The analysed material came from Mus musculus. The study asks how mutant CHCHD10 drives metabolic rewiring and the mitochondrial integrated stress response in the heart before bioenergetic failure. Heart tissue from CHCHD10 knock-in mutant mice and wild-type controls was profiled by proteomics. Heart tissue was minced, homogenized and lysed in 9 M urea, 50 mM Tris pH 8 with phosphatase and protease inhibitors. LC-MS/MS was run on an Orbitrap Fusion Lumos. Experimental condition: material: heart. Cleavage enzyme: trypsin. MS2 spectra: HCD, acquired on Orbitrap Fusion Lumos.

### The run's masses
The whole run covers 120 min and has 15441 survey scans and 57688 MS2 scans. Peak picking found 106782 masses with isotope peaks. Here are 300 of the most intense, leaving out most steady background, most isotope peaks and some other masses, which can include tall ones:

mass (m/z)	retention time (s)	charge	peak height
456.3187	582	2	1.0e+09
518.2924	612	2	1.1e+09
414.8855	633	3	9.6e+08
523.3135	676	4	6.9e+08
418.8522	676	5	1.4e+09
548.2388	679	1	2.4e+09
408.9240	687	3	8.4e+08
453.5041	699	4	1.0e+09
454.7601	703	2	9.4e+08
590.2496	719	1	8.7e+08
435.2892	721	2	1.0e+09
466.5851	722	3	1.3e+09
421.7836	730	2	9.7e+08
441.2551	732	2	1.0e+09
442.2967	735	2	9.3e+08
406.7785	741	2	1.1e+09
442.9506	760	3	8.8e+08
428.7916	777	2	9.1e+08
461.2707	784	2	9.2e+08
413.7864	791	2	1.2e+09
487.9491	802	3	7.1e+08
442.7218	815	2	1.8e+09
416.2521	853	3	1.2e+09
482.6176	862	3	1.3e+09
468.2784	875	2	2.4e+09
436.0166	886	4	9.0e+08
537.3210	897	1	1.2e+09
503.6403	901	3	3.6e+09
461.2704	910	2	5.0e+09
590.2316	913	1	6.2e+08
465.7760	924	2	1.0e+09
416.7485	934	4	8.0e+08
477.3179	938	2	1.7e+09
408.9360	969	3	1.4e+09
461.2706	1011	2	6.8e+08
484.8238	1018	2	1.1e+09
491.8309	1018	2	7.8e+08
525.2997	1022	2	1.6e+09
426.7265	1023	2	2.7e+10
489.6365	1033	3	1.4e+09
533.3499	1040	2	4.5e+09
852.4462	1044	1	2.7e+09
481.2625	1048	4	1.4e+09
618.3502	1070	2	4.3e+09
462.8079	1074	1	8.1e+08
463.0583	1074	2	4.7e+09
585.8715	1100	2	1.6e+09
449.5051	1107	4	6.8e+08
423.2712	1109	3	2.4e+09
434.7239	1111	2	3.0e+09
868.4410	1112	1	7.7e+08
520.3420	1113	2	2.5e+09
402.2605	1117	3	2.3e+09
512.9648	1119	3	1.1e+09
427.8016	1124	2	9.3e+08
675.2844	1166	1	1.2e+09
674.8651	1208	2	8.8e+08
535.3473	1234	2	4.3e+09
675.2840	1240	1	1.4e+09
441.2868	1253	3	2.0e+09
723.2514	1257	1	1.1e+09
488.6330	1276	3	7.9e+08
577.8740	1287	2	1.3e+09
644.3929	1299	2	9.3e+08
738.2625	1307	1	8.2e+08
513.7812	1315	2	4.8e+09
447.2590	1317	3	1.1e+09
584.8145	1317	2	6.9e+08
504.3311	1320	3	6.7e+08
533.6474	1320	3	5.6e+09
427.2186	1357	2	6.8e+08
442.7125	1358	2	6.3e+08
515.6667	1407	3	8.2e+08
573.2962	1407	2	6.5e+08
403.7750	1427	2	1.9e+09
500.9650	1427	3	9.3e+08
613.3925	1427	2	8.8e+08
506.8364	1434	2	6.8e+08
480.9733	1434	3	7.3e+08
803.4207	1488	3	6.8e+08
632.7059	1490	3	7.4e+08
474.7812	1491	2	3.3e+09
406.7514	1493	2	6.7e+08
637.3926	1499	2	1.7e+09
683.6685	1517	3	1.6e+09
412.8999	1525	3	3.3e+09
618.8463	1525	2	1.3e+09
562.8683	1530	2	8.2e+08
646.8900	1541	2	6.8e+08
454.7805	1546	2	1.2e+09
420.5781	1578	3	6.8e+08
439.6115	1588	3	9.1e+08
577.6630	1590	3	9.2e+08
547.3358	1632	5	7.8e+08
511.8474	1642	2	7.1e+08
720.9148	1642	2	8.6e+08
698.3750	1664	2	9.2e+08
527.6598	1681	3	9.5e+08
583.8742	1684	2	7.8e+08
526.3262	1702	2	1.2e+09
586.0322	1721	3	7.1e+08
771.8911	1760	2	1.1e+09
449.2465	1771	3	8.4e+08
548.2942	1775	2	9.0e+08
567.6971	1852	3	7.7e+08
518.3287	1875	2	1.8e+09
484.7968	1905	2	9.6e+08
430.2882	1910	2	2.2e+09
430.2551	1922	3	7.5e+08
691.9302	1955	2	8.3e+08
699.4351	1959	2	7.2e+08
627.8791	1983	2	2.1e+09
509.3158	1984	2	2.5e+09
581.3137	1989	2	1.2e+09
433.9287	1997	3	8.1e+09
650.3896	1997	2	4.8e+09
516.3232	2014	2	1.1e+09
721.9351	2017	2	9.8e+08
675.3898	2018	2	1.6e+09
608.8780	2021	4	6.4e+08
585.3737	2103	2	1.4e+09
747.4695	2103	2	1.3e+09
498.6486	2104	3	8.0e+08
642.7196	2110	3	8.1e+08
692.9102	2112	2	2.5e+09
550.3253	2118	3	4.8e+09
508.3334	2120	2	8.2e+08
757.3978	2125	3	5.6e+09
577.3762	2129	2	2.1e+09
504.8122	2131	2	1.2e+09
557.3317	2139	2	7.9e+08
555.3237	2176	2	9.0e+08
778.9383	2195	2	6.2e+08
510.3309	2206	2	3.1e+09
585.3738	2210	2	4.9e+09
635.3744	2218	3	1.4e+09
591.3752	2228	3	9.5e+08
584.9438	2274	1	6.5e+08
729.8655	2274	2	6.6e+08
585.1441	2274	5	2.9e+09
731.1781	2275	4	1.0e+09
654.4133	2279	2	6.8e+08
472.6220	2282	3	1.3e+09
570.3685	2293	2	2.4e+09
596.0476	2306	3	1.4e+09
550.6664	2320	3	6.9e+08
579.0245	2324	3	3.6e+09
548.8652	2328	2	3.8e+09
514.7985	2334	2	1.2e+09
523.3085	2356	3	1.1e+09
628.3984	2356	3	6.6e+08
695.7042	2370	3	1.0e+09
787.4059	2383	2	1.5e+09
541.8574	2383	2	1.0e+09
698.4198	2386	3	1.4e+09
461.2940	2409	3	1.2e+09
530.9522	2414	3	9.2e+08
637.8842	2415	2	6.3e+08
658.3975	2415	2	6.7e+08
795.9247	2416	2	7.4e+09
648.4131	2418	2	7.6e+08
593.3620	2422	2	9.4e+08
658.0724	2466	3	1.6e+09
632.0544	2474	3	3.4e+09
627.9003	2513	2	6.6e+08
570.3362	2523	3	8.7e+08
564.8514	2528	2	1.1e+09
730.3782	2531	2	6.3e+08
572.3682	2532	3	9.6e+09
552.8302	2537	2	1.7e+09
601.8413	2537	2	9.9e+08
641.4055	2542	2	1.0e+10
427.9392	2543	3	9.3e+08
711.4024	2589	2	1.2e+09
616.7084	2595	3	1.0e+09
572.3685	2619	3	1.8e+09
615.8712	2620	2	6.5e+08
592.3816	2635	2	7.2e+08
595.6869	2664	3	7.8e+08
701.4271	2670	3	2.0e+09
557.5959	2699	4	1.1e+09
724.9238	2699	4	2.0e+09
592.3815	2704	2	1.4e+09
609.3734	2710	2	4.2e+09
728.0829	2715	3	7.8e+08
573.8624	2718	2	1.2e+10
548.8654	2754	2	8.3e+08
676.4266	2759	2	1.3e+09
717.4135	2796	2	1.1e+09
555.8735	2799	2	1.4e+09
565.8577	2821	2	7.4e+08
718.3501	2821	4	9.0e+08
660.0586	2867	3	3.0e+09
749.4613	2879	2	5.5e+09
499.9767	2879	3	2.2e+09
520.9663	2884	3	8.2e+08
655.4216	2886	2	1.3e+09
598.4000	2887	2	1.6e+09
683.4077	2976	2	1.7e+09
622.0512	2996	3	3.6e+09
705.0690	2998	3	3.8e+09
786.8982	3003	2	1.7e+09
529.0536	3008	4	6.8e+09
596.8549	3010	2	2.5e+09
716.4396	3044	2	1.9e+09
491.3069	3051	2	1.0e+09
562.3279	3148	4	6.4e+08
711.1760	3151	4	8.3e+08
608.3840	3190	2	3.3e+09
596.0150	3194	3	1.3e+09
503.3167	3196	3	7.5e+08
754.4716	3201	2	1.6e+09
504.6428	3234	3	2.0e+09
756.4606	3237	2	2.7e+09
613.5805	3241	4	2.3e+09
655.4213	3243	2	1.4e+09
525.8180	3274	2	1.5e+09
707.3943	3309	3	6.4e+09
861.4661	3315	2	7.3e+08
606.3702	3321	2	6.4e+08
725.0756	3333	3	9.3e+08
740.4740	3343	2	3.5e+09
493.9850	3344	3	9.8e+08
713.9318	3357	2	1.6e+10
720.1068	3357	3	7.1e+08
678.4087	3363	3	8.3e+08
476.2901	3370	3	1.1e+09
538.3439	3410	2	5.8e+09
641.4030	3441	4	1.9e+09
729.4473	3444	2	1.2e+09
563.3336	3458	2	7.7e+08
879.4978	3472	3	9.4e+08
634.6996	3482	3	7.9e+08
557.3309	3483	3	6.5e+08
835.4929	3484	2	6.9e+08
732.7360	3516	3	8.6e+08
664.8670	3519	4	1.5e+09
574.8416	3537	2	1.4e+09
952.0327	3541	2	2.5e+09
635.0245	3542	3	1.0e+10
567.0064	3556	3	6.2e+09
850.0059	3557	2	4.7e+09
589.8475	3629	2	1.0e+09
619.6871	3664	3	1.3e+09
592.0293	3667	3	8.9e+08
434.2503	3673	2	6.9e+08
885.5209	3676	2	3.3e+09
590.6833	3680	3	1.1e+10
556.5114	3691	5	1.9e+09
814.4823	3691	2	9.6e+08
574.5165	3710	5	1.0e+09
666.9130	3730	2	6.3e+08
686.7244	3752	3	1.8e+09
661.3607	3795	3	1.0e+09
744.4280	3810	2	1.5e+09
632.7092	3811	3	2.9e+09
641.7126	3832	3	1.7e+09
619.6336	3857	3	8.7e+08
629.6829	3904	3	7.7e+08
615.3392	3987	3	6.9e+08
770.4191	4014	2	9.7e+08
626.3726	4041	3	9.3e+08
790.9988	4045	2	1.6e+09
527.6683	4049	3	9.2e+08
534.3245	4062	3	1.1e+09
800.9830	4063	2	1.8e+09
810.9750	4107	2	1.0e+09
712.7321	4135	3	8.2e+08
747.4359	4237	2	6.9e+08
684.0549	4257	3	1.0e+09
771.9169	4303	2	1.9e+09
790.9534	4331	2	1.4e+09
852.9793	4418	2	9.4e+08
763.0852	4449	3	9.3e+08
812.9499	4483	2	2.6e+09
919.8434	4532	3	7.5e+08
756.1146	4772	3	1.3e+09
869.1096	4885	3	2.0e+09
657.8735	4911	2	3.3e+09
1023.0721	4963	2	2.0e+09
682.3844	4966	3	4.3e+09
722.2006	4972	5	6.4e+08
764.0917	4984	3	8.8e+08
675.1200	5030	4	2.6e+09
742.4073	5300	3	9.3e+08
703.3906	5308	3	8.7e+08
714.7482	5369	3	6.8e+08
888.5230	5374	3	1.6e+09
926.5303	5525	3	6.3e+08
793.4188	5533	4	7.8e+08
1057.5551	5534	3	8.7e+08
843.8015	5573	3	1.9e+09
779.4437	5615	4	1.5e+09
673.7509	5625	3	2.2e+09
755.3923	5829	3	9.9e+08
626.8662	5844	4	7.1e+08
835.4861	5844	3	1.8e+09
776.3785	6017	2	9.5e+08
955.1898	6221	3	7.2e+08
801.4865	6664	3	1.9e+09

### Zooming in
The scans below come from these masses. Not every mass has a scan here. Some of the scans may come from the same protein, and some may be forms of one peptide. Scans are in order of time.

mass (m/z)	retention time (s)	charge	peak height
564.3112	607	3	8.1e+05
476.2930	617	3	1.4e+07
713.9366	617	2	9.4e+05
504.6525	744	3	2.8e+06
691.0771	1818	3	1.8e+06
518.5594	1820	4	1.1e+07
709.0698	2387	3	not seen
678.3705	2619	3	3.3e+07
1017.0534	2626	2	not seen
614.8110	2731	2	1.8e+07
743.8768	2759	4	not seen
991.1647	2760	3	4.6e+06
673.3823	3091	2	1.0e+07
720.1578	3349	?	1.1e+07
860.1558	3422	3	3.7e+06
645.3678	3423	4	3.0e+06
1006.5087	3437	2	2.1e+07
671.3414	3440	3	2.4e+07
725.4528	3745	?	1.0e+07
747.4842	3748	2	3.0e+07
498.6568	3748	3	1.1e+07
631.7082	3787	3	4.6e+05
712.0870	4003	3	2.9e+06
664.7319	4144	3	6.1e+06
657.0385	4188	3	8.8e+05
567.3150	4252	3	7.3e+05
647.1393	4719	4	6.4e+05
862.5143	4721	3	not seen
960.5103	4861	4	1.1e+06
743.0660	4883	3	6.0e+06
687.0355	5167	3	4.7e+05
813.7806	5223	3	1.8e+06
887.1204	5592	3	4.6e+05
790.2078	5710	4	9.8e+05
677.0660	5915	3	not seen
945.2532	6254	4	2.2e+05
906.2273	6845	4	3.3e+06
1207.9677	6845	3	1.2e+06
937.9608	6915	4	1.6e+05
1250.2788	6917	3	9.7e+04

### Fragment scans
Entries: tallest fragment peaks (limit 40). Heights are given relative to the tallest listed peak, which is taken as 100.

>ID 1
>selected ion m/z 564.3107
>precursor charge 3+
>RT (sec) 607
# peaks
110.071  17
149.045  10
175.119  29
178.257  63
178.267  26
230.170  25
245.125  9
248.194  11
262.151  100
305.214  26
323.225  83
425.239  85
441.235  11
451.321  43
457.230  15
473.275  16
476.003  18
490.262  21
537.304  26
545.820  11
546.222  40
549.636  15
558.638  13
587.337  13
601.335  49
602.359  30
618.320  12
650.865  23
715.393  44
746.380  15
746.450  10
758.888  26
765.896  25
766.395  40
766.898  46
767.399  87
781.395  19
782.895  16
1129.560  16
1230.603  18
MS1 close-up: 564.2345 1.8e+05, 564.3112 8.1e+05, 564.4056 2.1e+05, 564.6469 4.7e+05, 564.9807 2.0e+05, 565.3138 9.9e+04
Fragment annotation: 175.119 -> y1 +R, 262.151 -> y2 +S, 490.262 -> y4 +VE, 618.320 -> y5 +Q, 746.380 -> y6 +Q, 1129.560 -> y10, 1230.603 -> y11 +T, 473.275 -> b6^2, 537.304 -> b7^2 +Q, 601.335 -> b8^2 +Q, 650.865 -> b9^2 +V, 715.393 -> b10^2 +E, 245.125 -> y2-NH3, 602.359 -> b3-NH3, 558.638 -> p-NH3^3, 305.214 -> tag ion
Shortlist:
1) (tmtpro)-RTGPTQQQVESR, probability 0.99

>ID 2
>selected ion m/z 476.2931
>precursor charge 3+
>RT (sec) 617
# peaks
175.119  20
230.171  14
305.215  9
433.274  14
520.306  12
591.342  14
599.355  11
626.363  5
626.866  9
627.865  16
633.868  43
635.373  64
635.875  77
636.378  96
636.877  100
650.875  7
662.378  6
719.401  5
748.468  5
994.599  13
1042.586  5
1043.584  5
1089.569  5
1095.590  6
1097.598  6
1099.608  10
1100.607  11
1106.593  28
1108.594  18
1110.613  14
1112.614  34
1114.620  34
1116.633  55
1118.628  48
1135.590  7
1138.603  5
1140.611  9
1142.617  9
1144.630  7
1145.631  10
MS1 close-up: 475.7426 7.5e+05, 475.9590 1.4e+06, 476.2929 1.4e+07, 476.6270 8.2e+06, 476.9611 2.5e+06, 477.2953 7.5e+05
Fragment annotation: 175.119 -> y1 +R, 994.599 -> y7, 433.274 -> b1 +(tmtpro)-Q, 520.306 -> b2 +S, 591.342 -> b3 +A, 662.378 -> b4 +A, 719.401 -> b5 +G, 748.468 -> y4-NH3, 305.215 -> tag ion
Shortlist:
1) (tmtpro)-QSAAGTK(tmtpro)R, probability 0.90

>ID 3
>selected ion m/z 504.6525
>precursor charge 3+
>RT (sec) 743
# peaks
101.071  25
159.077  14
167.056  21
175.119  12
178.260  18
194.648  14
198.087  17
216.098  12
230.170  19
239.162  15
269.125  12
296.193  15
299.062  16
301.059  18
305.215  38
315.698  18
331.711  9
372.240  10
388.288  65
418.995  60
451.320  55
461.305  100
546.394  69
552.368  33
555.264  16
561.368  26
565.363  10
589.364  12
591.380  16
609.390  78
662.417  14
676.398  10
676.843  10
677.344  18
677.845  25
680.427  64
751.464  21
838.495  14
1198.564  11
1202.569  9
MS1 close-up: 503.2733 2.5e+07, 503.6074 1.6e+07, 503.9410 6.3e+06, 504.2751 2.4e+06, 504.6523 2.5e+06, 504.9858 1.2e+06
Fragment annotation: 451.320 -> y1 +K(tmtpro), 552.368 -> y2 +T, 609.390 -> y3 +G, 680.427 -> y4 +A, 751.464 -> y5 +A, 838.495 -> y6 +S, 546.394 -> b2 +IK(tmtpro), 591.380 -> y3-H2O, 296.193 -> y3-H2O^2, 662.417 -> y4-H2O, 331.711 -> y4-H2O^2, 372.240 -> b4-H2O^2, 101.071 -> Imm-Q, 305.215 -> tag ion
Shortlist:
1) IK(tmtpro)QSAAGTK(tmtpro), probability 0.99

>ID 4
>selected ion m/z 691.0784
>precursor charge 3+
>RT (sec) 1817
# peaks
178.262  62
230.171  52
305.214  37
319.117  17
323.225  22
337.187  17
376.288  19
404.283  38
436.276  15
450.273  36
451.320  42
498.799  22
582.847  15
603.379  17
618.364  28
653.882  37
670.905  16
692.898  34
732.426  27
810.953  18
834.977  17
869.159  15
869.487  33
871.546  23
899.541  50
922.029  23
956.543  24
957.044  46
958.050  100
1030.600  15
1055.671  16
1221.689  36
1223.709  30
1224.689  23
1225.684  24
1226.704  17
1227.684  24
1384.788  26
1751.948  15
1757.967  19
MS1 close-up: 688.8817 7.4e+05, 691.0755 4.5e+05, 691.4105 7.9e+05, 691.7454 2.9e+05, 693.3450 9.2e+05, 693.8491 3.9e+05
Fragment annotation: 451.320 -> y1 +K(tmtpro), 1055.671 -> y4 +GK(tmtpro)D, 404.283 -> b1 +(tmtpro)-V, 603.379 -> b3 +AQ, 732.426 -> b4 +E, 869.487 -> b5 +H, 810.953 -> b9^2, 376.288 -> a1, 305.214 -> tag ion
Shortlist:
1) (tmtpro)-VAQEHFGK(tmtpro)DK(tmtpro), probability 0.99

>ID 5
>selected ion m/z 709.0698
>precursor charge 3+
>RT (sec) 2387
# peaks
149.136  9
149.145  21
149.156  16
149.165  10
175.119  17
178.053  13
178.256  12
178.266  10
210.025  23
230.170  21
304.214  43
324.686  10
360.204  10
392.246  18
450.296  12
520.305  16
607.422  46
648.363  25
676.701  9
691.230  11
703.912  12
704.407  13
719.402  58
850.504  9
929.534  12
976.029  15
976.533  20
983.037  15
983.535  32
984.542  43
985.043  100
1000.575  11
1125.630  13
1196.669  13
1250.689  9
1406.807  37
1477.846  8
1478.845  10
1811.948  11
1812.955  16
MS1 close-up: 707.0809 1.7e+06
Fragment annotation: 175.119 -> y1 +R, 607.422 -> y2 +K(tmtpro), 304.214 -> y2^2, 850.504 -> y5 +AGD, 1125.630 -> y7 +FQ, 1196.669 -> y8 +A, 1406.807 -> y10 +PL, 703.912 -> y10^2, 1477.846 -> y11 +A, 392.246 -> b1 +(tmtpro)-S, 520.305 -> b2 +Q, 648.363 -> b3 +Q, 719.402 -> b4 +A, 929.534 -> b6 +PL, 1000.575 -> b7 +A, 1478.845 -> y11 13C
Shortlist:
1) (tmtpro)-SQQAPLAFQAGDK(tmtpro)R, probability 0.99

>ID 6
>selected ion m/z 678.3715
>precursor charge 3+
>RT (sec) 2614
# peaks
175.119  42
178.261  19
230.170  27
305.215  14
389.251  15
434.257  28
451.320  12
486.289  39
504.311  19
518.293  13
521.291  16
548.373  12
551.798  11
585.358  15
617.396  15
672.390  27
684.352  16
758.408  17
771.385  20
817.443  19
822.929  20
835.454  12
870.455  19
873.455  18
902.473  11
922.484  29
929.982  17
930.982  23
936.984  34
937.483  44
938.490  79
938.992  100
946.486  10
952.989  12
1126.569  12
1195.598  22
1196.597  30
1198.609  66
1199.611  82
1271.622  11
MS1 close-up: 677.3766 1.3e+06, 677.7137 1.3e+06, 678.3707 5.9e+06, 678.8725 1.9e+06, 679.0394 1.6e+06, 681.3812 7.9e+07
Fragment annotation: 175.119 -> y1 +R, 389.251 -> y3 +TL, 518.293 -> y4 +E, 817.443 -> y7 +GLE, 946.486 -> y8 +E, 551.798 -> y9^2 +R, 504.311 -> b2 +(tmtpro)-QA, 617.396 -> b3 +L, 758.408 -> b11^2, 822.929 -> b12^2 +E, 873.455 -> b13^2 +T, 1271.622 -> y11-NH3, 305.215 -> tag ion
Shortlist:
1) (tmtpro)-QALQGEREGLEETLR, probability 0.99

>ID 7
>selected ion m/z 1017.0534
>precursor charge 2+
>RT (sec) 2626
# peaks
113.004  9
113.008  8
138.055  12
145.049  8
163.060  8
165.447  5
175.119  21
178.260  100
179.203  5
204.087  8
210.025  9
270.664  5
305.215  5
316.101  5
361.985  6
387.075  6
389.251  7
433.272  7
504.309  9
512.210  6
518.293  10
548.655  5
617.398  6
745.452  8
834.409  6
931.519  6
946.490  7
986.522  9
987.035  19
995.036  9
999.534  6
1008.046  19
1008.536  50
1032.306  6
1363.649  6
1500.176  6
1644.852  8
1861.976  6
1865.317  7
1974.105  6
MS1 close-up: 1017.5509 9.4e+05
Same neutral mass as scan 6, at another charge and at about the same time. Shared peaks include that scan's b2, b3, y1, y3, y4 and y8.
Fragment annotation: 175.119 -> y1 +R, 389.251 -> y3 +TL, 518.293 -> y4 +E, 946.490 -> y8, 433.272 -> b1 +(tmtpro)-Q, 504.309 -> b2 +A, 617.398 -> b3 +L, 745.452 -> b4 +Q, 931.519 -> b6 +GE, 1644.852 -> b12, 1008.046 -> p-H2O^2, 1008.536 -> p-NH3^2, 305.215 -> tag ion
Shortlist:
1) (tmtpro)-QALQGEREGLEETLR, probability 0.99

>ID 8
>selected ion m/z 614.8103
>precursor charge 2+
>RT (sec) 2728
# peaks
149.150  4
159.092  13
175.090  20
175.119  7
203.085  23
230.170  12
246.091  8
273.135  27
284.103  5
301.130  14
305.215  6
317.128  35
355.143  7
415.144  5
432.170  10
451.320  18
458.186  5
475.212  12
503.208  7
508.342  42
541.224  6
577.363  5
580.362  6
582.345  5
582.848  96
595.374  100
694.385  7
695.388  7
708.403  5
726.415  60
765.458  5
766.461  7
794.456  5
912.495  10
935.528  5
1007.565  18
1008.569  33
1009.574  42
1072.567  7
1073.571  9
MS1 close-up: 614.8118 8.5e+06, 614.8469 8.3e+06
Fragment annotation: 451.320 -> y1 +K(tmtpro), 508.342 -> y2 +G, 595.374 -> y3 +S, 726.415 -> y4 +M, 912.495 -> y5 +W, 203.085 -> b2 +AM, 317.128 -> b3 +N, 503.208 -> b4 +W, 577.363 -> y3-H2O, 708.403 -> y4-H2O, 175.090 -> a2, 475.212 -> a4, 246.091 -> internal MN, 273.135 -> internal NW-CO, 301.130 -> internal NW, 432.170 -> internal MNW, 159.092 -> Imm-W, 305.215 -> tag ion
Shortlist:
1) AMNWMSGK(tmtpro), probability 0.99

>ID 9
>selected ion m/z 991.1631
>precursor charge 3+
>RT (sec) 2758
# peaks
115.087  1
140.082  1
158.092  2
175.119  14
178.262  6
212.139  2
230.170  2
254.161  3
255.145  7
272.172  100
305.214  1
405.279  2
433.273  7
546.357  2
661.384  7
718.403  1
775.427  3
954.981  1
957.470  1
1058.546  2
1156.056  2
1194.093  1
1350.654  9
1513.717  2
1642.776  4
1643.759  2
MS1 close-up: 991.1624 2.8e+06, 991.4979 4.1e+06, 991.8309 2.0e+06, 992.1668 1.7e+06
Fragment annotation: 175.119 -> y1 +R, 272.172 -> y2 +P, 957.470 -> y17^2, 1156.056 -> y22^2, 433.273 -> b1 +(tmtpro)-Q, 546.357 -> b2 +L, 661.384 -> b3 +D, 718.403 -> b4 +G, 775.427 -> b5 +G, 1058.546 -> b8 +PAD, 1194.093 -> b20^2, 1350.654 -> b23^2 +TPD, 158.092 -> y1-NH3, 254.161 -> y2-H2O, 255.145 -> y2-NH3, 405.279 -> a1, 305.214 -> tag ion
Shortlist:
1) (tmtpro)-QLDGGPADESGPRPVQYVESTPDPR, probability 0.90

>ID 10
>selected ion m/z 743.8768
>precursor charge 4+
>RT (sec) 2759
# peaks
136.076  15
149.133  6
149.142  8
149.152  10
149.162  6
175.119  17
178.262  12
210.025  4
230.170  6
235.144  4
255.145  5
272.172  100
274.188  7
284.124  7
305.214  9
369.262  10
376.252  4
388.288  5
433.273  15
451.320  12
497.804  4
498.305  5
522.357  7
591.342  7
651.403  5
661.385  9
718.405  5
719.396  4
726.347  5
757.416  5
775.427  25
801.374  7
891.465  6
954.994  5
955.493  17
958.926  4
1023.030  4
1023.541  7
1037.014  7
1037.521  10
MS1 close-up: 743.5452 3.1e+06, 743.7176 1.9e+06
Fragment annotation: 175.119 -> y1 +R, 272.172 -> y2 +P, 801.374 -> y7, 433.273 -> b1 +(tmtpro)-Q, 661.385 -> b3 +LD, 718.405 -> b4 +G, 775.427 -> b5 +G, 954.994 -> b16^2, 255.145 -> y2-NH3, 757.416 -> b5-H2O, 284.124 -> internal PAD, 136.076 -> Imm-Y, 305.214 -> tag ion, 955.493 -> b16^2 13C
Shortlist:
1) (tmtpro)-QLDGGPADESGPRPVQYVESTPDPR selected as M+1, probability 0.90

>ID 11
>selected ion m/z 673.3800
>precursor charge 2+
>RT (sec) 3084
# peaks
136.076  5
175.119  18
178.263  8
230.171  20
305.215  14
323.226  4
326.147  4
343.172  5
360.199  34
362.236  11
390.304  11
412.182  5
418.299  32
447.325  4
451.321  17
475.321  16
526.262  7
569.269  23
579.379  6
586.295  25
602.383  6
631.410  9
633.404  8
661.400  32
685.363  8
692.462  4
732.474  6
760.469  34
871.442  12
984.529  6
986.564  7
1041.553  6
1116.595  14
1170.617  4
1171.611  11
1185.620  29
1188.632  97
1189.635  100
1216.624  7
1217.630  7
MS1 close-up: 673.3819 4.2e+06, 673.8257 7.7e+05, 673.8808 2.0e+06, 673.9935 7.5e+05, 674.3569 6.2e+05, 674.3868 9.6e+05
Fragment annotation: 175.119 -> y1 +R, 360.199 -> y3 +GQ, 586.295 -> y5 +PE, 685.363 -> y6 +V, 871.442 -> y7 +W, 984.529 -> y8 +L, 362.236 -> b1 +(tmtpro)-G, 475.321 -> b2 +L, 661.400 -> b3 +W, 760.469 -> b4 +V, 986.564 -> b6 +PE, 343.172 -> y3-NH3, 569.269 -> y5-NH3, 447.325 -> a2, 633.404 -> a3, 732.474 -> a4, 412.182 -> internal PEGQ, 305.215 -> tag ion
Shortlist:
1) (tmtpro)-GLWVPEGQR, probability 0.99

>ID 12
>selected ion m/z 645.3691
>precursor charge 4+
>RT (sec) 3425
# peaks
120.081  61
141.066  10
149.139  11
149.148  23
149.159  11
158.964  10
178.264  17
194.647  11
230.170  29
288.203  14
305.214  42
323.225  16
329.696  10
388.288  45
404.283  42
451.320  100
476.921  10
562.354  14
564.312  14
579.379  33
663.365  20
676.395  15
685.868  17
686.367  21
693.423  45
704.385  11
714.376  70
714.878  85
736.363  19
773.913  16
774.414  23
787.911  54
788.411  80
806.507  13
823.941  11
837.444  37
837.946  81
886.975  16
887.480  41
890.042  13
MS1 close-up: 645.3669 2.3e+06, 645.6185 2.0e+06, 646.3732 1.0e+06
Fragment annotation: 451.320 -> y1 +K(tmtpro), 579.379 -> y2 +Q, 693.423 -> y3 +N, 806.507 -> y4 +I, 404.283 -> b1 +(tmtpro)-V, 564.312 -> b2 +C(cam), 736.363 -> b4 +GD, 685.868 -> b7^2 +SDK(tmtpro), 714.376 -> b8^2 +G, 787.911 -> b9^2 +F, 837.444 -> b10^2 +V, 886.975 -> b11^2 +V, 562.354 -> y2-NH3, 676.395 -> y3-NH3, 120.081 -> Imm-F, 305.214 -> tag ion, 686.367 -> b7^2 13C, 714.878 -> b8^2 13C, 788.411 -> b9^2 13C
Shortlist:
1) (tmtpro)-VC(cam)GDSDK(tmtpro)GFVVINQK(tmtpro), probability 0.99

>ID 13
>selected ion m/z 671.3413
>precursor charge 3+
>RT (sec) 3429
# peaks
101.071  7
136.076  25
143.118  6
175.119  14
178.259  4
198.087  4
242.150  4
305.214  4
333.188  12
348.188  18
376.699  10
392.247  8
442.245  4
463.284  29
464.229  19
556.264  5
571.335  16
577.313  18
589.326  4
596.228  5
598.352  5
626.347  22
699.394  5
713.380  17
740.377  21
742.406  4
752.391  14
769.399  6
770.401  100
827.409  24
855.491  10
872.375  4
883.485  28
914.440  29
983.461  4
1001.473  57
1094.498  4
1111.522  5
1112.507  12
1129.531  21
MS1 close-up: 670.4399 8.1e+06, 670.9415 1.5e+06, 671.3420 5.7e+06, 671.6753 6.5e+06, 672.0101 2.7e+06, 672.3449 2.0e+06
Fragment annotation: 175.119 -> y1 +R, 333.188 -> y3 +SA, 464.229 -> y4 +M, 577.313 -> y5 +L, 740.377 -> y6 +Y, 827.409 -> y7 +S, 914.440 -> y8 +S, 1001.473 -> y9 +S, 1129.531 -> y10 +Q, 392.247 -> b1 +(tmtpro)-S, 463.284 -> b2 +A, 626.347 -> b3 +Y, 713.380 -> b4 +S, 770.401 -> b5 +G, 883.485 -> b6 +L, 983.461 -> y9-H2O, 1111.522 -> y10-H2O, 1112.507 -> y10-NH3, 556.264 -> y10-H2O^2, 752.391 -> b5-H2O, 598.352 -> a3, 742.406 -> a5, 855.491 -> a6, 242.150 -> internal LQ, 101.071 -> Imm-Q, 136.076 -> Imm-Y, 305.214 -> tag ion
Shortlist:
1) (tmtpro)-SAYSGLQSSSYLMSAR, probability 0.99

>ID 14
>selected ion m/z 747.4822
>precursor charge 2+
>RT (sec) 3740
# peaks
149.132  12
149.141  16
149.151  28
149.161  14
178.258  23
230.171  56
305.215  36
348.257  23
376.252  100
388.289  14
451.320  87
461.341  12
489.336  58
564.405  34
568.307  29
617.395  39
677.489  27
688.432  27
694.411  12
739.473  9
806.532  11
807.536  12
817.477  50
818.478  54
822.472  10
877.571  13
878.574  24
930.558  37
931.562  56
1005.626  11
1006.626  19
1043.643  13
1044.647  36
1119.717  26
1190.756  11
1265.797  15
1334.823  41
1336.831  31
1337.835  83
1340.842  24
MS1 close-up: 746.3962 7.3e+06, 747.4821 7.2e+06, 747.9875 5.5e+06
Fragment annotation: 451.320 -> y1 +K(tmtpro), 564.405 -> y2 +L, 677.489 -> y3 +L, 806.532 -> y4 +E, 877.571 -> y5 +A, 1005.626 -> y6 +Q, 376.252 -> b1 +(tmtpro)-A, 489.336 -> b2 +I, 617.395 -> b3 +Q, 688.432 -> b4 +A, 817.477 -> b5 +E, 930.558 -> b6 +L, 1043.643 -> b7 +L, 348.257 -> a1, 461.341 -> a2, 305.215 -> tag ion
Shortlist:
1) (tmtpro)-AIQAELLK(tmtpro), probability 0.99

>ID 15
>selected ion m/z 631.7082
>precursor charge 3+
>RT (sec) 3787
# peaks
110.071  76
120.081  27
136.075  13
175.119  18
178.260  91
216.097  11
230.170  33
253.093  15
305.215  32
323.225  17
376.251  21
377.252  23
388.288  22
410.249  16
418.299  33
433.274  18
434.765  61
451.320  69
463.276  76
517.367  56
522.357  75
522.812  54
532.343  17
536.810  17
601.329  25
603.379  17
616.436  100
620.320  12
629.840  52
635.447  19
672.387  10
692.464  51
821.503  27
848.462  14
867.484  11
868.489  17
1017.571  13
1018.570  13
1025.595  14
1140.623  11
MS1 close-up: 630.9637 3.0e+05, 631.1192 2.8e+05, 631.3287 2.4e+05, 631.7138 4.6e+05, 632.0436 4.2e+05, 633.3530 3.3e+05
Fragment annotation: 451.320 -> y1 +K(tmtpro), 522.357 -> y2 +A, 635.447 -> y3 +L, 692.464 -> y4 +G, 821.503 -> y5 +E, 1025.595 -> y7 +GF, 1140.623 -> y8 +D, 418.299 -> b1 +(tmtpro)-L, 517.367 -> b2 +V, 616.436 -> b3 +V, 377.252 -> b4^2 +H, 434.765 -> b5^2 +D, 463.276 -> b6^2 +G, 536.810 -> b7^2 +F, 601.329 -> b8^2 +E, 629.840 -> b9^2 +G, 253.093 -> internal HD, 110.071 -> Imm-H, 120.081 -> Imm-F, 305.215 -> tag ion
Shortlist:
1) (tmtpro)-LVVHDGFEGLAK(tmtpro), probability 0.99

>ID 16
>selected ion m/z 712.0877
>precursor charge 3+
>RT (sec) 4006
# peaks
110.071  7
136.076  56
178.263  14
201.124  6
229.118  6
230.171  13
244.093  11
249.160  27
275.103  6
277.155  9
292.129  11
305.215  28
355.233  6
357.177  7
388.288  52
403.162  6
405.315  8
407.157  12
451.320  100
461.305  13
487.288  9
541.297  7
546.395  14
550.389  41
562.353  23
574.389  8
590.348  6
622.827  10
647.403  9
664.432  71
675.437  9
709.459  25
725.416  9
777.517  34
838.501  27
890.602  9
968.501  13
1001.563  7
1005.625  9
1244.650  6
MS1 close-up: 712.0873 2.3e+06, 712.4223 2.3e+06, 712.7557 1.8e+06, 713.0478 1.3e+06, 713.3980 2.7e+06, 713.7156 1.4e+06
Fragment annotation: 451.320 -> y1 +K(tmtpro), 550.389 -> y2 +V, 664.432 -> y3 +N, 777.517 -> y4 +L, 890.602 -> y5 +L, 1005.625 -> y6 +D, 277.155 -> b2 +YL, 709.459 -> b3 +K(tmtpro), 355.233 -> b3^2, 838.501 -> b4 +E, 1001.563 -> b5 +Y, 1244.650 -> b7 +QD, 622.827 -> b7^2, 647.403 -> y3-NH3, 249.160 -> a2, 201.124 -> internal DL-CO, 229.118 -> internal DL, 244.093 -> internal QD, 292.129 -> internal YQ, 357.177 -> internal QDL, 407.157 -> internal YQD, 546.395 -> internal LK(tmtpro), 562.353 -> internal K(tmtpro)E, 675.437 -> internal LK(tmtpro)E, 725.416 -> internal K(tmtpro)EY, 136.076 -> Imm-Y, 305.215 -> tag ion
Shortlist:
1) YLK(tmtpro)EYQDLLNVK(tmtpro), probability 0.99

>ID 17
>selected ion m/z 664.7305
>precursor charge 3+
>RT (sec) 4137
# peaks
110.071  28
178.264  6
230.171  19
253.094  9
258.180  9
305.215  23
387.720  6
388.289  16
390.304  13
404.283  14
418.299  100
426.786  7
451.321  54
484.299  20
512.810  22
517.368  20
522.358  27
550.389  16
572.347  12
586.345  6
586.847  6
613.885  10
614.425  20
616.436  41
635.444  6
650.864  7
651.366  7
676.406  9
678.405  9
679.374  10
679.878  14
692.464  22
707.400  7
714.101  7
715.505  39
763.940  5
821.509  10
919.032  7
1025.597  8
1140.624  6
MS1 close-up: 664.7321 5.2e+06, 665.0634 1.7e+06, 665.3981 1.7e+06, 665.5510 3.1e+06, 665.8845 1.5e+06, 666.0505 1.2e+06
Against scan 15, this peptide measures about 99.07 Da heavier. The peaks in common include scan 15's y1, y2, y3, y4, y5, y7 and y8. Shifted by that mass, divided by the ion's charge: scan 15's b1 to 517.368 (b2 here), b2 to 616.436 (b3 here), b3 to 715.505 (b4 here), b4^2 to 426.786 (b5^2 here), b5^2 to 484.299 (b6^2 here).
Fragment annotation: 451.321 -> y1 +K(tmtpro), 522.358 -> y2 +A, 635.444 -> y3 +L, 692.464 -> y4 +G, 821.509 -> y5 +E, 1025.597 -> y7 +GF, 1140.624 -> y8 +D, 404.283 -> b1 +(tmtpro)-V, 517.368 -> b2 +L, 616.436 -> b3 +V, 715.505 -> b4 +V, 426.786 -> b5^2 +H, 484.299 -> b6^2 +D, 512.810 -> b7^2 +G, 586.345 -> b8^2 +F, 650.864 -> b9^2 +E, 679.374 -> b10^2 +G, 679.878 -> y10-H2O^2, 253.094 -> internal HD, 110.071 -> Imm-H, 305.215 -> tag ion, 586.847 -> b8^2 13C, 651.366 -> b9^2 13C
Shortlist:
1) (tmtpro)-VLVVHDGFEGLAK(tmtpro), probability 0.99

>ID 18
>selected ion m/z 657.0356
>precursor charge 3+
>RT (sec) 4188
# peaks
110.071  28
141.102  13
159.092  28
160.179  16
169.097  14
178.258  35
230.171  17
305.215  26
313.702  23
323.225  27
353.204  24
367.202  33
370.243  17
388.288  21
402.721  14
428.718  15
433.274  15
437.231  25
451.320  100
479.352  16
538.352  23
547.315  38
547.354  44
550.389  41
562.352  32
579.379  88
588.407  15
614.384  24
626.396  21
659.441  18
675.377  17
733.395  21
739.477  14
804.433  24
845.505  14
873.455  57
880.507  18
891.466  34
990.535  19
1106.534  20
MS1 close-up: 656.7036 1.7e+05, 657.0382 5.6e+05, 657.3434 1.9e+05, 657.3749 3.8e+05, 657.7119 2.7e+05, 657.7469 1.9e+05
Fragment annotation: 451.320 -> y1 +K(tmtpro), 579.379 -> y2 +Q, 880.507 -> y5 +DSV, 433.274 -> b1 +(tmtpro)-Q, 547.315 -> b2 +N, 733.395 -> b3 +W, 804.433 -> b4 +A, 891.466 -> b5 +S, 990.535 -> b6 +V, 562.352 -> y2-NH3, 873.455 -> b5-H2O, 159.092 -> Imm-W, 305.215 -> tag ion
Shortlist:
1) (tmtpro)-QNWASVVDSVQK(tmtpro), probability 0.90

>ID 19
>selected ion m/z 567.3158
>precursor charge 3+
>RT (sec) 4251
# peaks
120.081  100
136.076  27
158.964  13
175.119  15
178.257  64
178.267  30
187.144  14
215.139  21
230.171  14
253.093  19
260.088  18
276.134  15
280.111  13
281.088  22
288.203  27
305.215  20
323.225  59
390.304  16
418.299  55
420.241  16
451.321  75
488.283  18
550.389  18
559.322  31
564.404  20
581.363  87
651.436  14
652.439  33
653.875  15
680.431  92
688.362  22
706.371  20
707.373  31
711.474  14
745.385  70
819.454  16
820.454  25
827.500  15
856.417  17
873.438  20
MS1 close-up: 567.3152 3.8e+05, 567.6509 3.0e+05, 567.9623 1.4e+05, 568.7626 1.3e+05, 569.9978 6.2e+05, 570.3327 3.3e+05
Fragment annotation: 175.119 -> y1 +R, 288.203 -> y2 +I, 488.283 -> y4 +AE, 559.322 -> y5 +A, 688.362 -> y6 +E, 745.385 -> y7 +G, 873.438 -> y8 +Q, 418.299 -> b1 +(tmtpro)-I, 581.363 -> b2 +Y, 680.431 -> b3 +V, 827.500 -> b4 +F, 856.417 -> y8-NH3, 390.304 -> a1, 652.439 -> a3, 276.134 -> internal FQ, 120.081 -> Imm-F, 136.076 -> Imm-Y, 305.215 -> tag ion
Shortlist:
1) (tmtpro)-IYVFQGEAAEIR, probability 0.99

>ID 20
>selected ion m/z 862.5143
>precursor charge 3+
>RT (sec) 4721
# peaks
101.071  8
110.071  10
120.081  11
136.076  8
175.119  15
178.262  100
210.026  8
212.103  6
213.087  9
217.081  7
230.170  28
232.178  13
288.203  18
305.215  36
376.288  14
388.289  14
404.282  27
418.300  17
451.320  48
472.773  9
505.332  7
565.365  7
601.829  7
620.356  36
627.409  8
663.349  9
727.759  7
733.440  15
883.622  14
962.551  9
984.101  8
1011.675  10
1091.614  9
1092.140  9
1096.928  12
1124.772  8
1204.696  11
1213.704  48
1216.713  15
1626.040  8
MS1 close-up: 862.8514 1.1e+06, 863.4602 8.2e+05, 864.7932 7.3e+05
Fragment annotation: 451.320 -> y1 +K(tmtpro), 883.622 -> y2 +K(tmtpro), 1011.675 -> y3 +Q, 1124.772 -> y4 +L, 627.409 -> y5^2 +E, 1091.614 -> y13^2, 404.282 -> b1 +(tmtpro)-V, 505.332 -> b2 +T, 620.356 -> b3 +D, 733.440 -> b4 +L, 962.551 -> b6 +QT, 376.288 -> a1, 101.071 -> Imm-Q, 305.215 -> tag ion
Shortlist:
1) (tmtpro)-VTDLQTQLEELQK(tmtpro)K(tmtpro), probability 0.99

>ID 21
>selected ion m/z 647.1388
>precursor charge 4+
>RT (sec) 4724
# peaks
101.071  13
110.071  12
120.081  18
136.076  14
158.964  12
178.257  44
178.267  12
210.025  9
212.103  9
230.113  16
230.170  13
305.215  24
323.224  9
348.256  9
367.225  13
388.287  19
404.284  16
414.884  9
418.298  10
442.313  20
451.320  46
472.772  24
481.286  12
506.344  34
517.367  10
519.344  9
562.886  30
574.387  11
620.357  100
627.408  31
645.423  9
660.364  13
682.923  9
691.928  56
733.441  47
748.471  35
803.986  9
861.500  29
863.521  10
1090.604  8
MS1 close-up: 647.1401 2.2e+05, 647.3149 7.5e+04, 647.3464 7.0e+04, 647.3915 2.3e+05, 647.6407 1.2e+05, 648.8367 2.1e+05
The same neutral mass as scan 20, at another charge and at about the same time. Recurring here: that scan's b1, b3, b4, y1 and y5^2.
Fragment annotation: 451.320 -> y1 +K(tmtpro), 442.313 -> y2^2 +K(tmtpro), 506.344 -> y3^2 +Q, 562.886 -> y4^2 +L, 627.408 -> y5^2 +E, 691.928 -> y6^2 +E, 748.471 -> y7^2 +L, 404.284 -> b1 +(tmtpro)-V, 620.357 -> b3 +TD, 733.441 -> b4 +L, 861.500 -> b5 +Q, 1090.604 -> b7 +TQ, 682.923 -> y6-H2O^2, 803.986 -> y8-NH3^2, 212.103 -> internal QT-H2O, 230.113 -> internal QT, 101.071 -> Imm-Q, 305.215 -> tag ion
Shortlist:
1) (tmtpro)-VTDLQTQLEELQK(tmtpro)K(tmtpro), probability 0.99

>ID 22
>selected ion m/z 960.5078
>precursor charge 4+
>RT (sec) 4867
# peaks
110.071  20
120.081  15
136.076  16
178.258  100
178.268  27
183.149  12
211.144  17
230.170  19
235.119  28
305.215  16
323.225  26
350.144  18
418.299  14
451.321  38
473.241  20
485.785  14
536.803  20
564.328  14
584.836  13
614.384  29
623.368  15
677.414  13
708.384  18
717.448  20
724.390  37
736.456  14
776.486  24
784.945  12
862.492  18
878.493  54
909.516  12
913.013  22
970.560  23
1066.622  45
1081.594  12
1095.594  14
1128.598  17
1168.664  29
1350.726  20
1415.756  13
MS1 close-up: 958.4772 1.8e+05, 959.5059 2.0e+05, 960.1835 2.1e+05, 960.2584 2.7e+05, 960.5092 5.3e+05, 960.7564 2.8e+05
Fragment annotation: 451.321 -> y1 +K(tmtpro), 623.368 -> y3 +DG, 736.456 -> y4 +L, 970.560 -> y6 +PH, 485.785 -> y6^2, 1168.664 -> y8 +PT, 584.836 -> y8^2, 717.448 -> b4, 110.071 -> Imm-H, 120.081 -> Imm-F, 305.215 -> tag ion
Shortlist:
1) (tmtpro)-EGLLSM(ox)ANAGPNTNGSQFFITTVPTPHLDGK(tmtpro), probability 0.60
2) anything else, probability 0.40
Probably co-isolated: (tmtpro)-IGSTTNPFLDIPHDPNAAVYK(tmtpro), charge 3, m/z 960.19; its peaks: 614.384 -> y2, 878.493 -> b6, 1066.622 -> y7, 1350.726 -> b10, 1415.756 -> y10

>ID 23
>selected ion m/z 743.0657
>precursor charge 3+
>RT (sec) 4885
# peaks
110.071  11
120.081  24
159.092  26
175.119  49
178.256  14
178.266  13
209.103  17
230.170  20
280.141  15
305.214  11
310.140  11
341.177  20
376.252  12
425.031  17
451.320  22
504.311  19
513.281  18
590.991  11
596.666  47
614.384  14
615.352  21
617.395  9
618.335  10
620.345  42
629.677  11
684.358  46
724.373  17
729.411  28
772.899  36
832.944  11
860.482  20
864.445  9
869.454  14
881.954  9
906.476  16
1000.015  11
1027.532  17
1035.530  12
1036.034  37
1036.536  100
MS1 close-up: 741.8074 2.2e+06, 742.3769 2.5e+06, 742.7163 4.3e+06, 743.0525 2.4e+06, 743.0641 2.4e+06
Fragment annotation: 175.119 -> y1 +R, 869.454 -> y7, 513.281 -> y8^2 +R, 684.358 -> y11^2 +LND, 376.252 -> b1 +(tmtpro)-A, 504.311 -> b2 +Q, 617.395 -> b3 +L, 860.482 -> b5 +QD, 120.081 -> Imm-F, 305.214 -> tag ion
Shortlist:
1) (tmtpro)-AQLQDLNDRFASFIER, probability 0.90

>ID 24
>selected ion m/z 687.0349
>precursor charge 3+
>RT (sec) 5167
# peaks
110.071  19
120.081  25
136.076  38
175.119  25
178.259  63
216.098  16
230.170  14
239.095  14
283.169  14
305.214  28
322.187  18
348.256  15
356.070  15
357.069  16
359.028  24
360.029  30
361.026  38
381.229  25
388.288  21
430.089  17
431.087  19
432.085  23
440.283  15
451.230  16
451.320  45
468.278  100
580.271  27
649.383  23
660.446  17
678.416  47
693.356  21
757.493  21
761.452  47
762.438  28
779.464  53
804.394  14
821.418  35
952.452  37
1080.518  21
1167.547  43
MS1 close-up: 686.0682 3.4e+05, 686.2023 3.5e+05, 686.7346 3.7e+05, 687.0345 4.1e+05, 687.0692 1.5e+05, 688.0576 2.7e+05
Fragment annotation: 175.119 -> y1 +R, 322.187 -> y2 +F, 451.230 -> y3 +E, 580.271 -> y4 +E, 693.356 -> y5 +I, 821.418 -> y6 +Q, 952.452 -> y7 +M, 1080.518 -> y8 +Q, 1167.547 -> y9 +S, 468.278 -> b1 +(tmtpro)-Y, 678.416 -> b3 +PL, 779.464 -> b4 +T, 804.394 -> y6-NH3, 761.452 -> b4-H2O, 440.283 -> a1, 216.098 -> internal SQ, 120.081 -> Imm-F, 136.076 -> Imm-Y, 305.214 -> tag ion
Shortlist:
1) (tmtpro)-YPLTISQMQIEEFR, probability 0.99

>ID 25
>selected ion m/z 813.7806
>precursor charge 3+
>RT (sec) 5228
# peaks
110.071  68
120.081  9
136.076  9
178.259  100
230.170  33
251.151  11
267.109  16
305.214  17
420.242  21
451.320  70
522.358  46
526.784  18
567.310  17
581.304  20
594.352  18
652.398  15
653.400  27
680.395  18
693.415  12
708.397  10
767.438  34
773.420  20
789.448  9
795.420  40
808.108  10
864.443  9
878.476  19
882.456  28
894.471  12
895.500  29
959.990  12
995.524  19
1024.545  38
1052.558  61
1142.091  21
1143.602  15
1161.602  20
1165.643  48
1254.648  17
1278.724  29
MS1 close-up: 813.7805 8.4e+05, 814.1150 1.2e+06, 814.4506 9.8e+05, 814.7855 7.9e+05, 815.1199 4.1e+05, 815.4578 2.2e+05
Fragment annotation: 451.320 -> y1 +K(tmtpro), 522.358 -> y2 +A, 653.400 -> y3 +M, 767.438 -> y4 +N, 895.500 -> y5 +Q, 1024.545 -> y6 +E, 1161.602 -> y7 +H, 581.304 -> y7^2, 420.242 -> b1 +(tmtpro)-D, 567.310 -> b2 +F, 680.395 -> b3 +I, 795.420 -> b4 +D, 882.456 -> b5 +S, 1052.558 -> b7 +LG, 1165.643 -> b8 +L, 1278.724 -> b9 +L, 708.397 -> b10^2 +H, 878.476 -> y5-NH3, 864.443 -> b5-H2O, 652.398 -> a3, 808.108 -> p-NH3^3, 251.151 -> internal LH, 267.109 -> internal HE, 110.071 -> Imm-H, 120.081 -> Imm-F, 305.214 -> tag ion
Shortlist:
1) (tmtpro)-DFIDSLGLLHEQNMAK(tmtpro), probability 0.99

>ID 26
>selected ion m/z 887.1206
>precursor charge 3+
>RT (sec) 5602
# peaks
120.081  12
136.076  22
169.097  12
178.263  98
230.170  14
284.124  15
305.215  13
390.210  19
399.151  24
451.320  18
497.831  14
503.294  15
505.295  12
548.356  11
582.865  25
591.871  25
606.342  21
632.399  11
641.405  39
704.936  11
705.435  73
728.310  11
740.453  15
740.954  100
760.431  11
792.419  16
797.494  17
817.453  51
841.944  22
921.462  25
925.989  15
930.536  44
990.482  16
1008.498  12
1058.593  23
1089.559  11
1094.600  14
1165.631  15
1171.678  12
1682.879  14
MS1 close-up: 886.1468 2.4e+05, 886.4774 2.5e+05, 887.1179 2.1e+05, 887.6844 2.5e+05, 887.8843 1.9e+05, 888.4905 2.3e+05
Fragment annotation: 390.210 -> y4, 503.294 -> y5 +I, 760.431 -> y8 +GTV, 817.453 -> y9 +G, 930.536 -> y10 +L, 1058.593 -> y11 +Q, 1171.678 -> y12 +L, 505.295 -> b2 +(tmtpro)-EA, 606.342 -> b3 +T, 792.419 -> b4 +W, 921.462 -> b5 +E, 1008.498 -> b6 +S, 990.482 -> b6-H2O, 1089.559 -> b7-H2O, 305.215 -> tag ion
Shortlist:
1) (tmtpro)-EATWESVSM(ox)M(ox)LQLGGTVIGSAR, probability 0.99

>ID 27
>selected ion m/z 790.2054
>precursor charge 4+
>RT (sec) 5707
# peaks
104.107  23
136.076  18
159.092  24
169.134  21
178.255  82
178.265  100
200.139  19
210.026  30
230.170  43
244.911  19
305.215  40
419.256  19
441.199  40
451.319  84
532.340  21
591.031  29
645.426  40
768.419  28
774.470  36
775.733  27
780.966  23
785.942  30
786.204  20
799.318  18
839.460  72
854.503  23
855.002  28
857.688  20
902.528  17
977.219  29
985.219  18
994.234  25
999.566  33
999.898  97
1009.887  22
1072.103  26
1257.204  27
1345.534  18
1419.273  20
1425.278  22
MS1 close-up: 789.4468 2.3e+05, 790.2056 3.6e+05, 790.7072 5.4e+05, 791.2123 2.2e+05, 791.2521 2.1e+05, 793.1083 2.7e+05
Fragment annotation: 591.031 -> y10^3, 1072.103 -> y13^2 +EQD, 1257.204 -> y16^2 +EQL, 419.256 -> b1 +(tmtpro)-N, 532.340 -> b2 +L, 645.426 -> b3 +I, 774.470 -> b4 +E, 902.528 -> b5 +Q, 785.942 -> p-NH3^4, 305.215 -> tag ion
Shortlist:
1) (tmtpro)-NLIEQLEQDK(tmtpro)GMVITETK(tmtpro)R, probability 0.75
2) anything else, probability 0.25

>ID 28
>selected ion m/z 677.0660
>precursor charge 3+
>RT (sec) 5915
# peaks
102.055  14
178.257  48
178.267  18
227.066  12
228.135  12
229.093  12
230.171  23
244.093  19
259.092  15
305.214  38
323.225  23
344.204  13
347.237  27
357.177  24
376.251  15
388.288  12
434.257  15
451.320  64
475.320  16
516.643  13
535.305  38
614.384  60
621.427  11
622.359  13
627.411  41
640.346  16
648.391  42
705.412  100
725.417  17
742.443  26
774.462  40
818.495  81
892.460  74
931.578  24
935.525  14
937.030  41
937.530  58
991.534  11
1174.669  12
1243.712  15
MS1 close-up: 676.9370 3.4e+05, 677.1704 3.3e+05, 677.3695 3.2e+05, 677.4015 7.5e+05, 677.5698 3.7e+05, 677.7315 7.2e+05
Fragment annotation: 451.320 -> y1 +K(tmtpro), 614.384 -> y2 +Y, 742.443 -> y3 +Q, 376.251 -> b1 +(tmtpro)-A, 475.320 -> b2 +V, 705.412 -> b4 +TE, 818.495 -> b5 +I, 931.578 -> b6 +L, 1174.669 -> b8 +QD, 725.417 -> y3-NH3, 357.177 -> internal LQD, 102.055 -> Imm-E, 305.214 -> tag ion
Shortlist:
1) (tmtpro)-AVTEILQDIQYK(tmtpro), probability 0.99

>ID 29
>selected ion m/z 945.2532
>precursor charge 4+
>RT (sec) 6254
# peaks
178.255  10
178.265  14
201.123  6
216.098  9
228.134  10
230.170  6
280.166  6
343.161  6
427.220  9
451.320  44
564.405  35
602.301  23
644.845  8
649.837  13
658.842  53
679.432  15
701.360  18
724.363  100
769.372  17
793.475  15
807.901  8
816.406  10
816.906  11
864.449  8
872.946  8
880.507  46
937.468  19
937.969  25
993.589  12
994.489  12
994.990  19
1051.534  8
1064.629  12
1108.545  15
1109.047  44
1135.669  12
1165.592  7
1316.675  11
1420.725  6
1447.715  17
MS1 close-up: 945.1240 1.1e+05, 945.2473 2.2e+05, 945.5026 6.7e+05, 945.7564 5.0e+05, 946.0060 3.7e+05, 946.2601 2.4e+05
Fragment annotation: 451.320 -> y1 +K(tmtpro), 564.405 -> y2 +L, 679.432 -> y3 +D, 793.475 -> y4 +N, 880.507 -> y5 +S, 993.589 -> y6 +I, 1064.629 -> y7 +A, 1135.669 -> y8 +A, 602.301 -> b9^2, 1316.675 -> b10 +L, 658.842 -> b10^2, 1447.715 -> b11 +M, 724.363 -> b11^2, 816.406 -> b13^2 +PS, 872.946 -> b14^2 +L, 937.468 -> b15^2 +E, 994.489 -> b16^2 +N, 1108.545 -> b18^2 +LD, 649.837 -> b10-H2O^2, 201.123 -> internal SL, 216.098 -> internal SQ, 228.134 -> internal NL, 343.161 -> internal NLD, 427.220 -> internal PSLE, 816.906 -> b13^2 13C, 937.969 -> b15^2 13C, 994.990 -> b16^2 13C
Shortlist:
1) (tmtpro)-RSYSSSSGSLMPSLENLDLSQVAAISNDLK(tmtpro), probability 0.99

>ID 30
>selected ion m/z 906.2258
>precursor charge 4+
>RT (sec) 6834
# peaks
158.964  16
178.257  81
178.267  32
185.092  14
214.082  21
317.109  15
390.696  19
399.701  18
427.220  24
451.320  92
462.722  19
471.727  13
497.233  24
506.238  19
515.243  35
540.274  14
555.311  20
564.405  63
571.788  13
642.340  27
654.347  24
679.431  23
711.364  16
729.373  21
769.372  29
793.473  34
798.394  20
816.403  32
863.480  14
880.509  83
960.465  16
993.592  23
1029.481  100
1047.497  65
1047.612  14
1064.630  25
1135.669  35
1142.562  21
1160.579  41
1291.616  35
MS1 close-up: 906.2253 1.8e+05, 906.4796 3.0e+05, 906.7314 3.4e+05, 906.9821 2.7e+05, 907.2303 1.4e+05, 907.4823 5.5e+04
Against scan 29, the neutral mass is about 156.11 Da lighter. Shared peaks include scan 29's y1, y2, y3, y4, y5, y6, y7 and y8. Moved by the same mass: that scan's b10 to 1160.579 (b9 here), b11 to 1291.616 (b10 here).
Fragment annotation: 451.320 -> y1 +K(tmtpro), 564.405 -> y2 +L, 679.431 -> y3 +D, 793.473 -> y4 +N, 880.509 -> y5 +S, 993.592 -> y6 +I, 1064.630 -> y7 +A, 1135.669 -> y8 +A, 555.311 -> b2 +(tmtpro)-SY, 642.340 -> b3 +S, 729.373 -> b4 +S, 816.403 -> b5 +S, 960.465 -> b7 +SG, 1047.497 -> b8 +S, 1160.579 -> b9 +L, 1291.616 -> b10 +M, 863.480 -> y5-NH3, 1047.612 -> y7-NH3, 711.364 -> b4-H2O, 798.394 -> b5-H2O, 1029.481 -> b8-H2O, 1142.562 -> b9-H2O, 185.092 -> internal PS, 317.109 -> internal SND, 427.220 -> internal PSLE, 654.347 -> internal PSLENL
Shortlist:
1) (tmtpro)-SYSSSSGSLMPSLENLDLSQVAAISNDLK(tmtpro), probability 0.99

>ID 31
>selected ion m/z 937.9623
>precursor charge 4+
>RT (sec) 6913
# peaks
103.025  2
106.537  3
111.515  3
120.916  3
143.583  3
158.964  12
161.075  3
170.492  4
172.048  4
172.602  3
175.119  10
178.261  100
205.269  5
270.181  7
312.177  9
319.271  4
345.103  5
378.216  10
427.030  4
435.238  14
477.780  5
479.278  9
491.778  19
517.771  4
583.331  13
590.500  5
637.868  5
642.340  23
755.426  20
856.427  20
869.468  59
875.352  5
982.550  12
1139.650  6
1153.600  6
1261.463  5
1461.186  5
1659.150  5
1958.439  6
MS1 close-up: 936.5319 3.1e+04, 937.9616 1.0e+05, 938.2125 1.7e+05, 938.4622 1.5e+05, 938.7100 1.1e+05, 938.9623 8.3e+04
Fragment annotation: 175.119 -> y1 +R, 312.177 -> y2 +H, 583.331 -> y5 +SAL, 856.427 -> y8 +GTD, 479.278 -> b2 +(tmtpro)-SS, 642.340 -> b3 +Y, 755.426 -> b4 +L, 869.468 -> b5 +N, 982.550 -> b6 +I, 1153.600 -> y11-CH4SO, 270.181 -> internal IVG, 345.103 -> internal DND
Shortlist:
1) (tmtpro)-SSYLNIVGLVGSIDNDFC(cam)GTDM(ox)TIGTDSALHR, probability 0.90

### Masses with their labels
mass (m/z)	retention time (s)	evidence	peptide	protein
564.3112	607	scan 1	(tmtpro)-RTGPTQQQVESR	Mcrip2
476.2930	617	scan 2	(tmtpro)-QSAAGTK(tmtpro)R	Pfkm
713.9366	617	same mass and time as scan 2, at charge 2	(tmtpro)-QSAAGTK(tmtpro)R	Pfkm
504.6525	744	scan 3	IK(tmtpro)QSAAGTK(tmtpro)	Pfkm
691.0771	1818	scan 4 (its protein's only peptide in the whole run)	(tmtpro)-VAQEHFGK(tmtpro)DK(tmtpro)	Inhca (rests on one peptide)
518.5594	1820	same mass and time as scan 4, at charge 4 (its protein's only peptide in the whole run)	(tmtpro)-VAQEHFGK(tmtpro)DK(tmtpro)	Inhca (rests on one peptide)
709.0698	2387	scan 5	(tmtpro)-SQQAPLAFQAGDK(tmtpro)R	Cspg4
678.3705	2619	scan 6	(tmtpro)-QALQGEREGLEETLR	Nefl
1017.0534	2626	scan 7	(tmtpro)-QALQGEREGLEETLR	Nefl
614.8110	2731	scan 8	AMNWMSGK(tmtpro)	Pfkm
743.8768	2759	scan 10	(tmtpro)-QLDGGPADESGPRPVQYVESTPDPR selected as M+1	Mcrip2
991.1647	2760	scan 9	(tmtpro)-QLDGGPADESGPRPVQYVESTPDPR	Mcrip2
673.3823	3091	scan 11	(tmtpro)-GLWVPEGQR	Cspg4
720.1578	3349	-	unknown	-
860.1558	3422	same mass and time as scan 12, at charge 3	(tmtpro)-VC(cam)GDSDK(tmtpro)GFVVINQK(tmtpro)	Cct6a
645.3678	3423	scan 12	(tmtpro)-VC(cam)GDSDK(tmtpro)GFVVINQK(tmtpro)	Cct6a
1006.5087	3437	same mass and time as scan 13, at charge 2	(tmtpro)-SAYSGLQSSSYLMSAR	Nefl
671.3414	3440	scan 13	(tmtpro)-SAYSGLQSSSYLMSAR	Nefl
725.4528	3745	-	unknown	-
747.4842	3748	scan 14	(tmtpro)-AIQAELLK(tmtpro)	Ppid
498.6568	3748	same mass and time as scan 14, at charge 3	(tmtpro)-AIQAELLK(tmtpro)	Ppid
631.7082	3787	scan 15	(tmtpro)-LVVHDGFEGLAK(tmtpro)	Pfkm
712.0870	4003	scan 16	YLK(tmtpro)EYQDLLNVK(tmtpro)	Nefl
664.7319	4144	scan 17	(tmtpro)-VLVVHDGFEGLAK(tmtpro)	Pfkm
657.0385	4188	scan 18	(tmtpro)-QNWASVVDSVQK(tmtpro)	Golga4
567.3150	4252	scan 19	(tmtpro)-IYVFQGEAAEIR	Cspg4
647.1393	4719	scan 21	(tmtpro)-VTDLQTQLEELQK(tmtpro)K(tmtpro)	Golga4
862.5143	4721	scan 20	(tmtpro)-VTDLQTQLEELQK(tmtpro)K(tmtpro)	Golga4
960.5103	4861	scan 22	(tmtpro)-EGLLSM(ox)ANAGPNTNGSQFFITTVPTPHLDGK(tmtpro) (uncertain)	Ppid, if the peptide is right
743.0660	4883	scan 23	(tmtpro)-AQLQDLNDRFASFIER	Nefl
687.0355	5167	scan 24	(tmtpro)-YPLTISQMQIEEFR	Ca8
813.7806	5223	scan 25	(tmtpro)-DFIDSLGLLHEQNMAK(tmtpro)	Eif3m
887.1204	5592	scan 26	(tmtpro)-EATWESVSM(ox)M(ox)LQLGGTVIGSAR	Pfkm
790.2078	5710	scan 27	(tmtpro)-NLIEQLEQDK(tmtpro)GMVITETK(tmtpro)R (uncertain)	Golga4, if the peptide is right
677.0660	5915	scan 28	(tmtpro)-AVTEILQDIQYK(tmtpro)	Ca8
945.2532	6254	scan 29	(tmtpro)-RSYSSSSGSLMPSLENLDLSQVAAISNDLK(tmtpro)	Nefl
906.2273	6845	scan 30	(tmtpro)-SYSSSSGSLMPSLENLDLSQVAAISNDLK(tmtpro)	Nefl
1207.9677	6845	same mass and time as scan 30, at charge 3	(tmtpro)-SYSSSSGSLMPSLENLDLSQVAAISNDLK(tmtpro)	Nefl
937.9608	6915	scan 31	(tmtpro)-SSYLNIVGLVGSIDNDFC(cam)GTDM(ox)TIGTDSALHR	Pfkm
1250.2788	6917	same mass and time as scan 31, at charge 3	(tmtpro)-SSYLNIVGLVGSIDNDFC(cam)GTDM(ox)TIGTDSALHR	Pfkm

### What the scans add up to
- Scans 1, 9 and 10: 2 peptides of MAPK regulated corepressor interacting protein 2 (Mcrip2, Q9CQB2). These scans cover residues 16-27 and 111-135 of its 160 residues.
- Scans 2, 3, 8, 15, 17, 26 and 31: 7 peptides of ATP-dependent 6-phosphofructokinase, muscle type (Pfkm, P47857). These scans cover residues 67-88, 153-184, 433-445, 556-565 and 683-690 of its 780 residues.
- Scans 5, 11 and 19: 3 peptides of Chondroitin sulfate proteoglycan 4 (Cspg4, Q8VHY0). These scans cover residues 235-248, 1252-1263 and 1717-1725 of its 2327 residues.
- Scans 6, 7, 13, 16, 23, 29 and 30: 6 peptides of Neurofilament light polypeptide (Nefl, P08551). These scans cover residues 55-84, 92-107, 158-172, 369-380 and 423-438 of its 543 residues.
- Scans 18, 20 and 21: 2 peptides of Golgin subfamily A member 4 (Golga4, Q91VW5). These scans cover residues 1840-1851 and 2085-2098 of its 2238 residues. Scan 27 may belong here too.
- Scans 24 and 28: 2 peptides of Carbonic anhydrase-related protein (Ca8, P28651). These scans cover residues 182-193 and 239-252 of its 291 residues.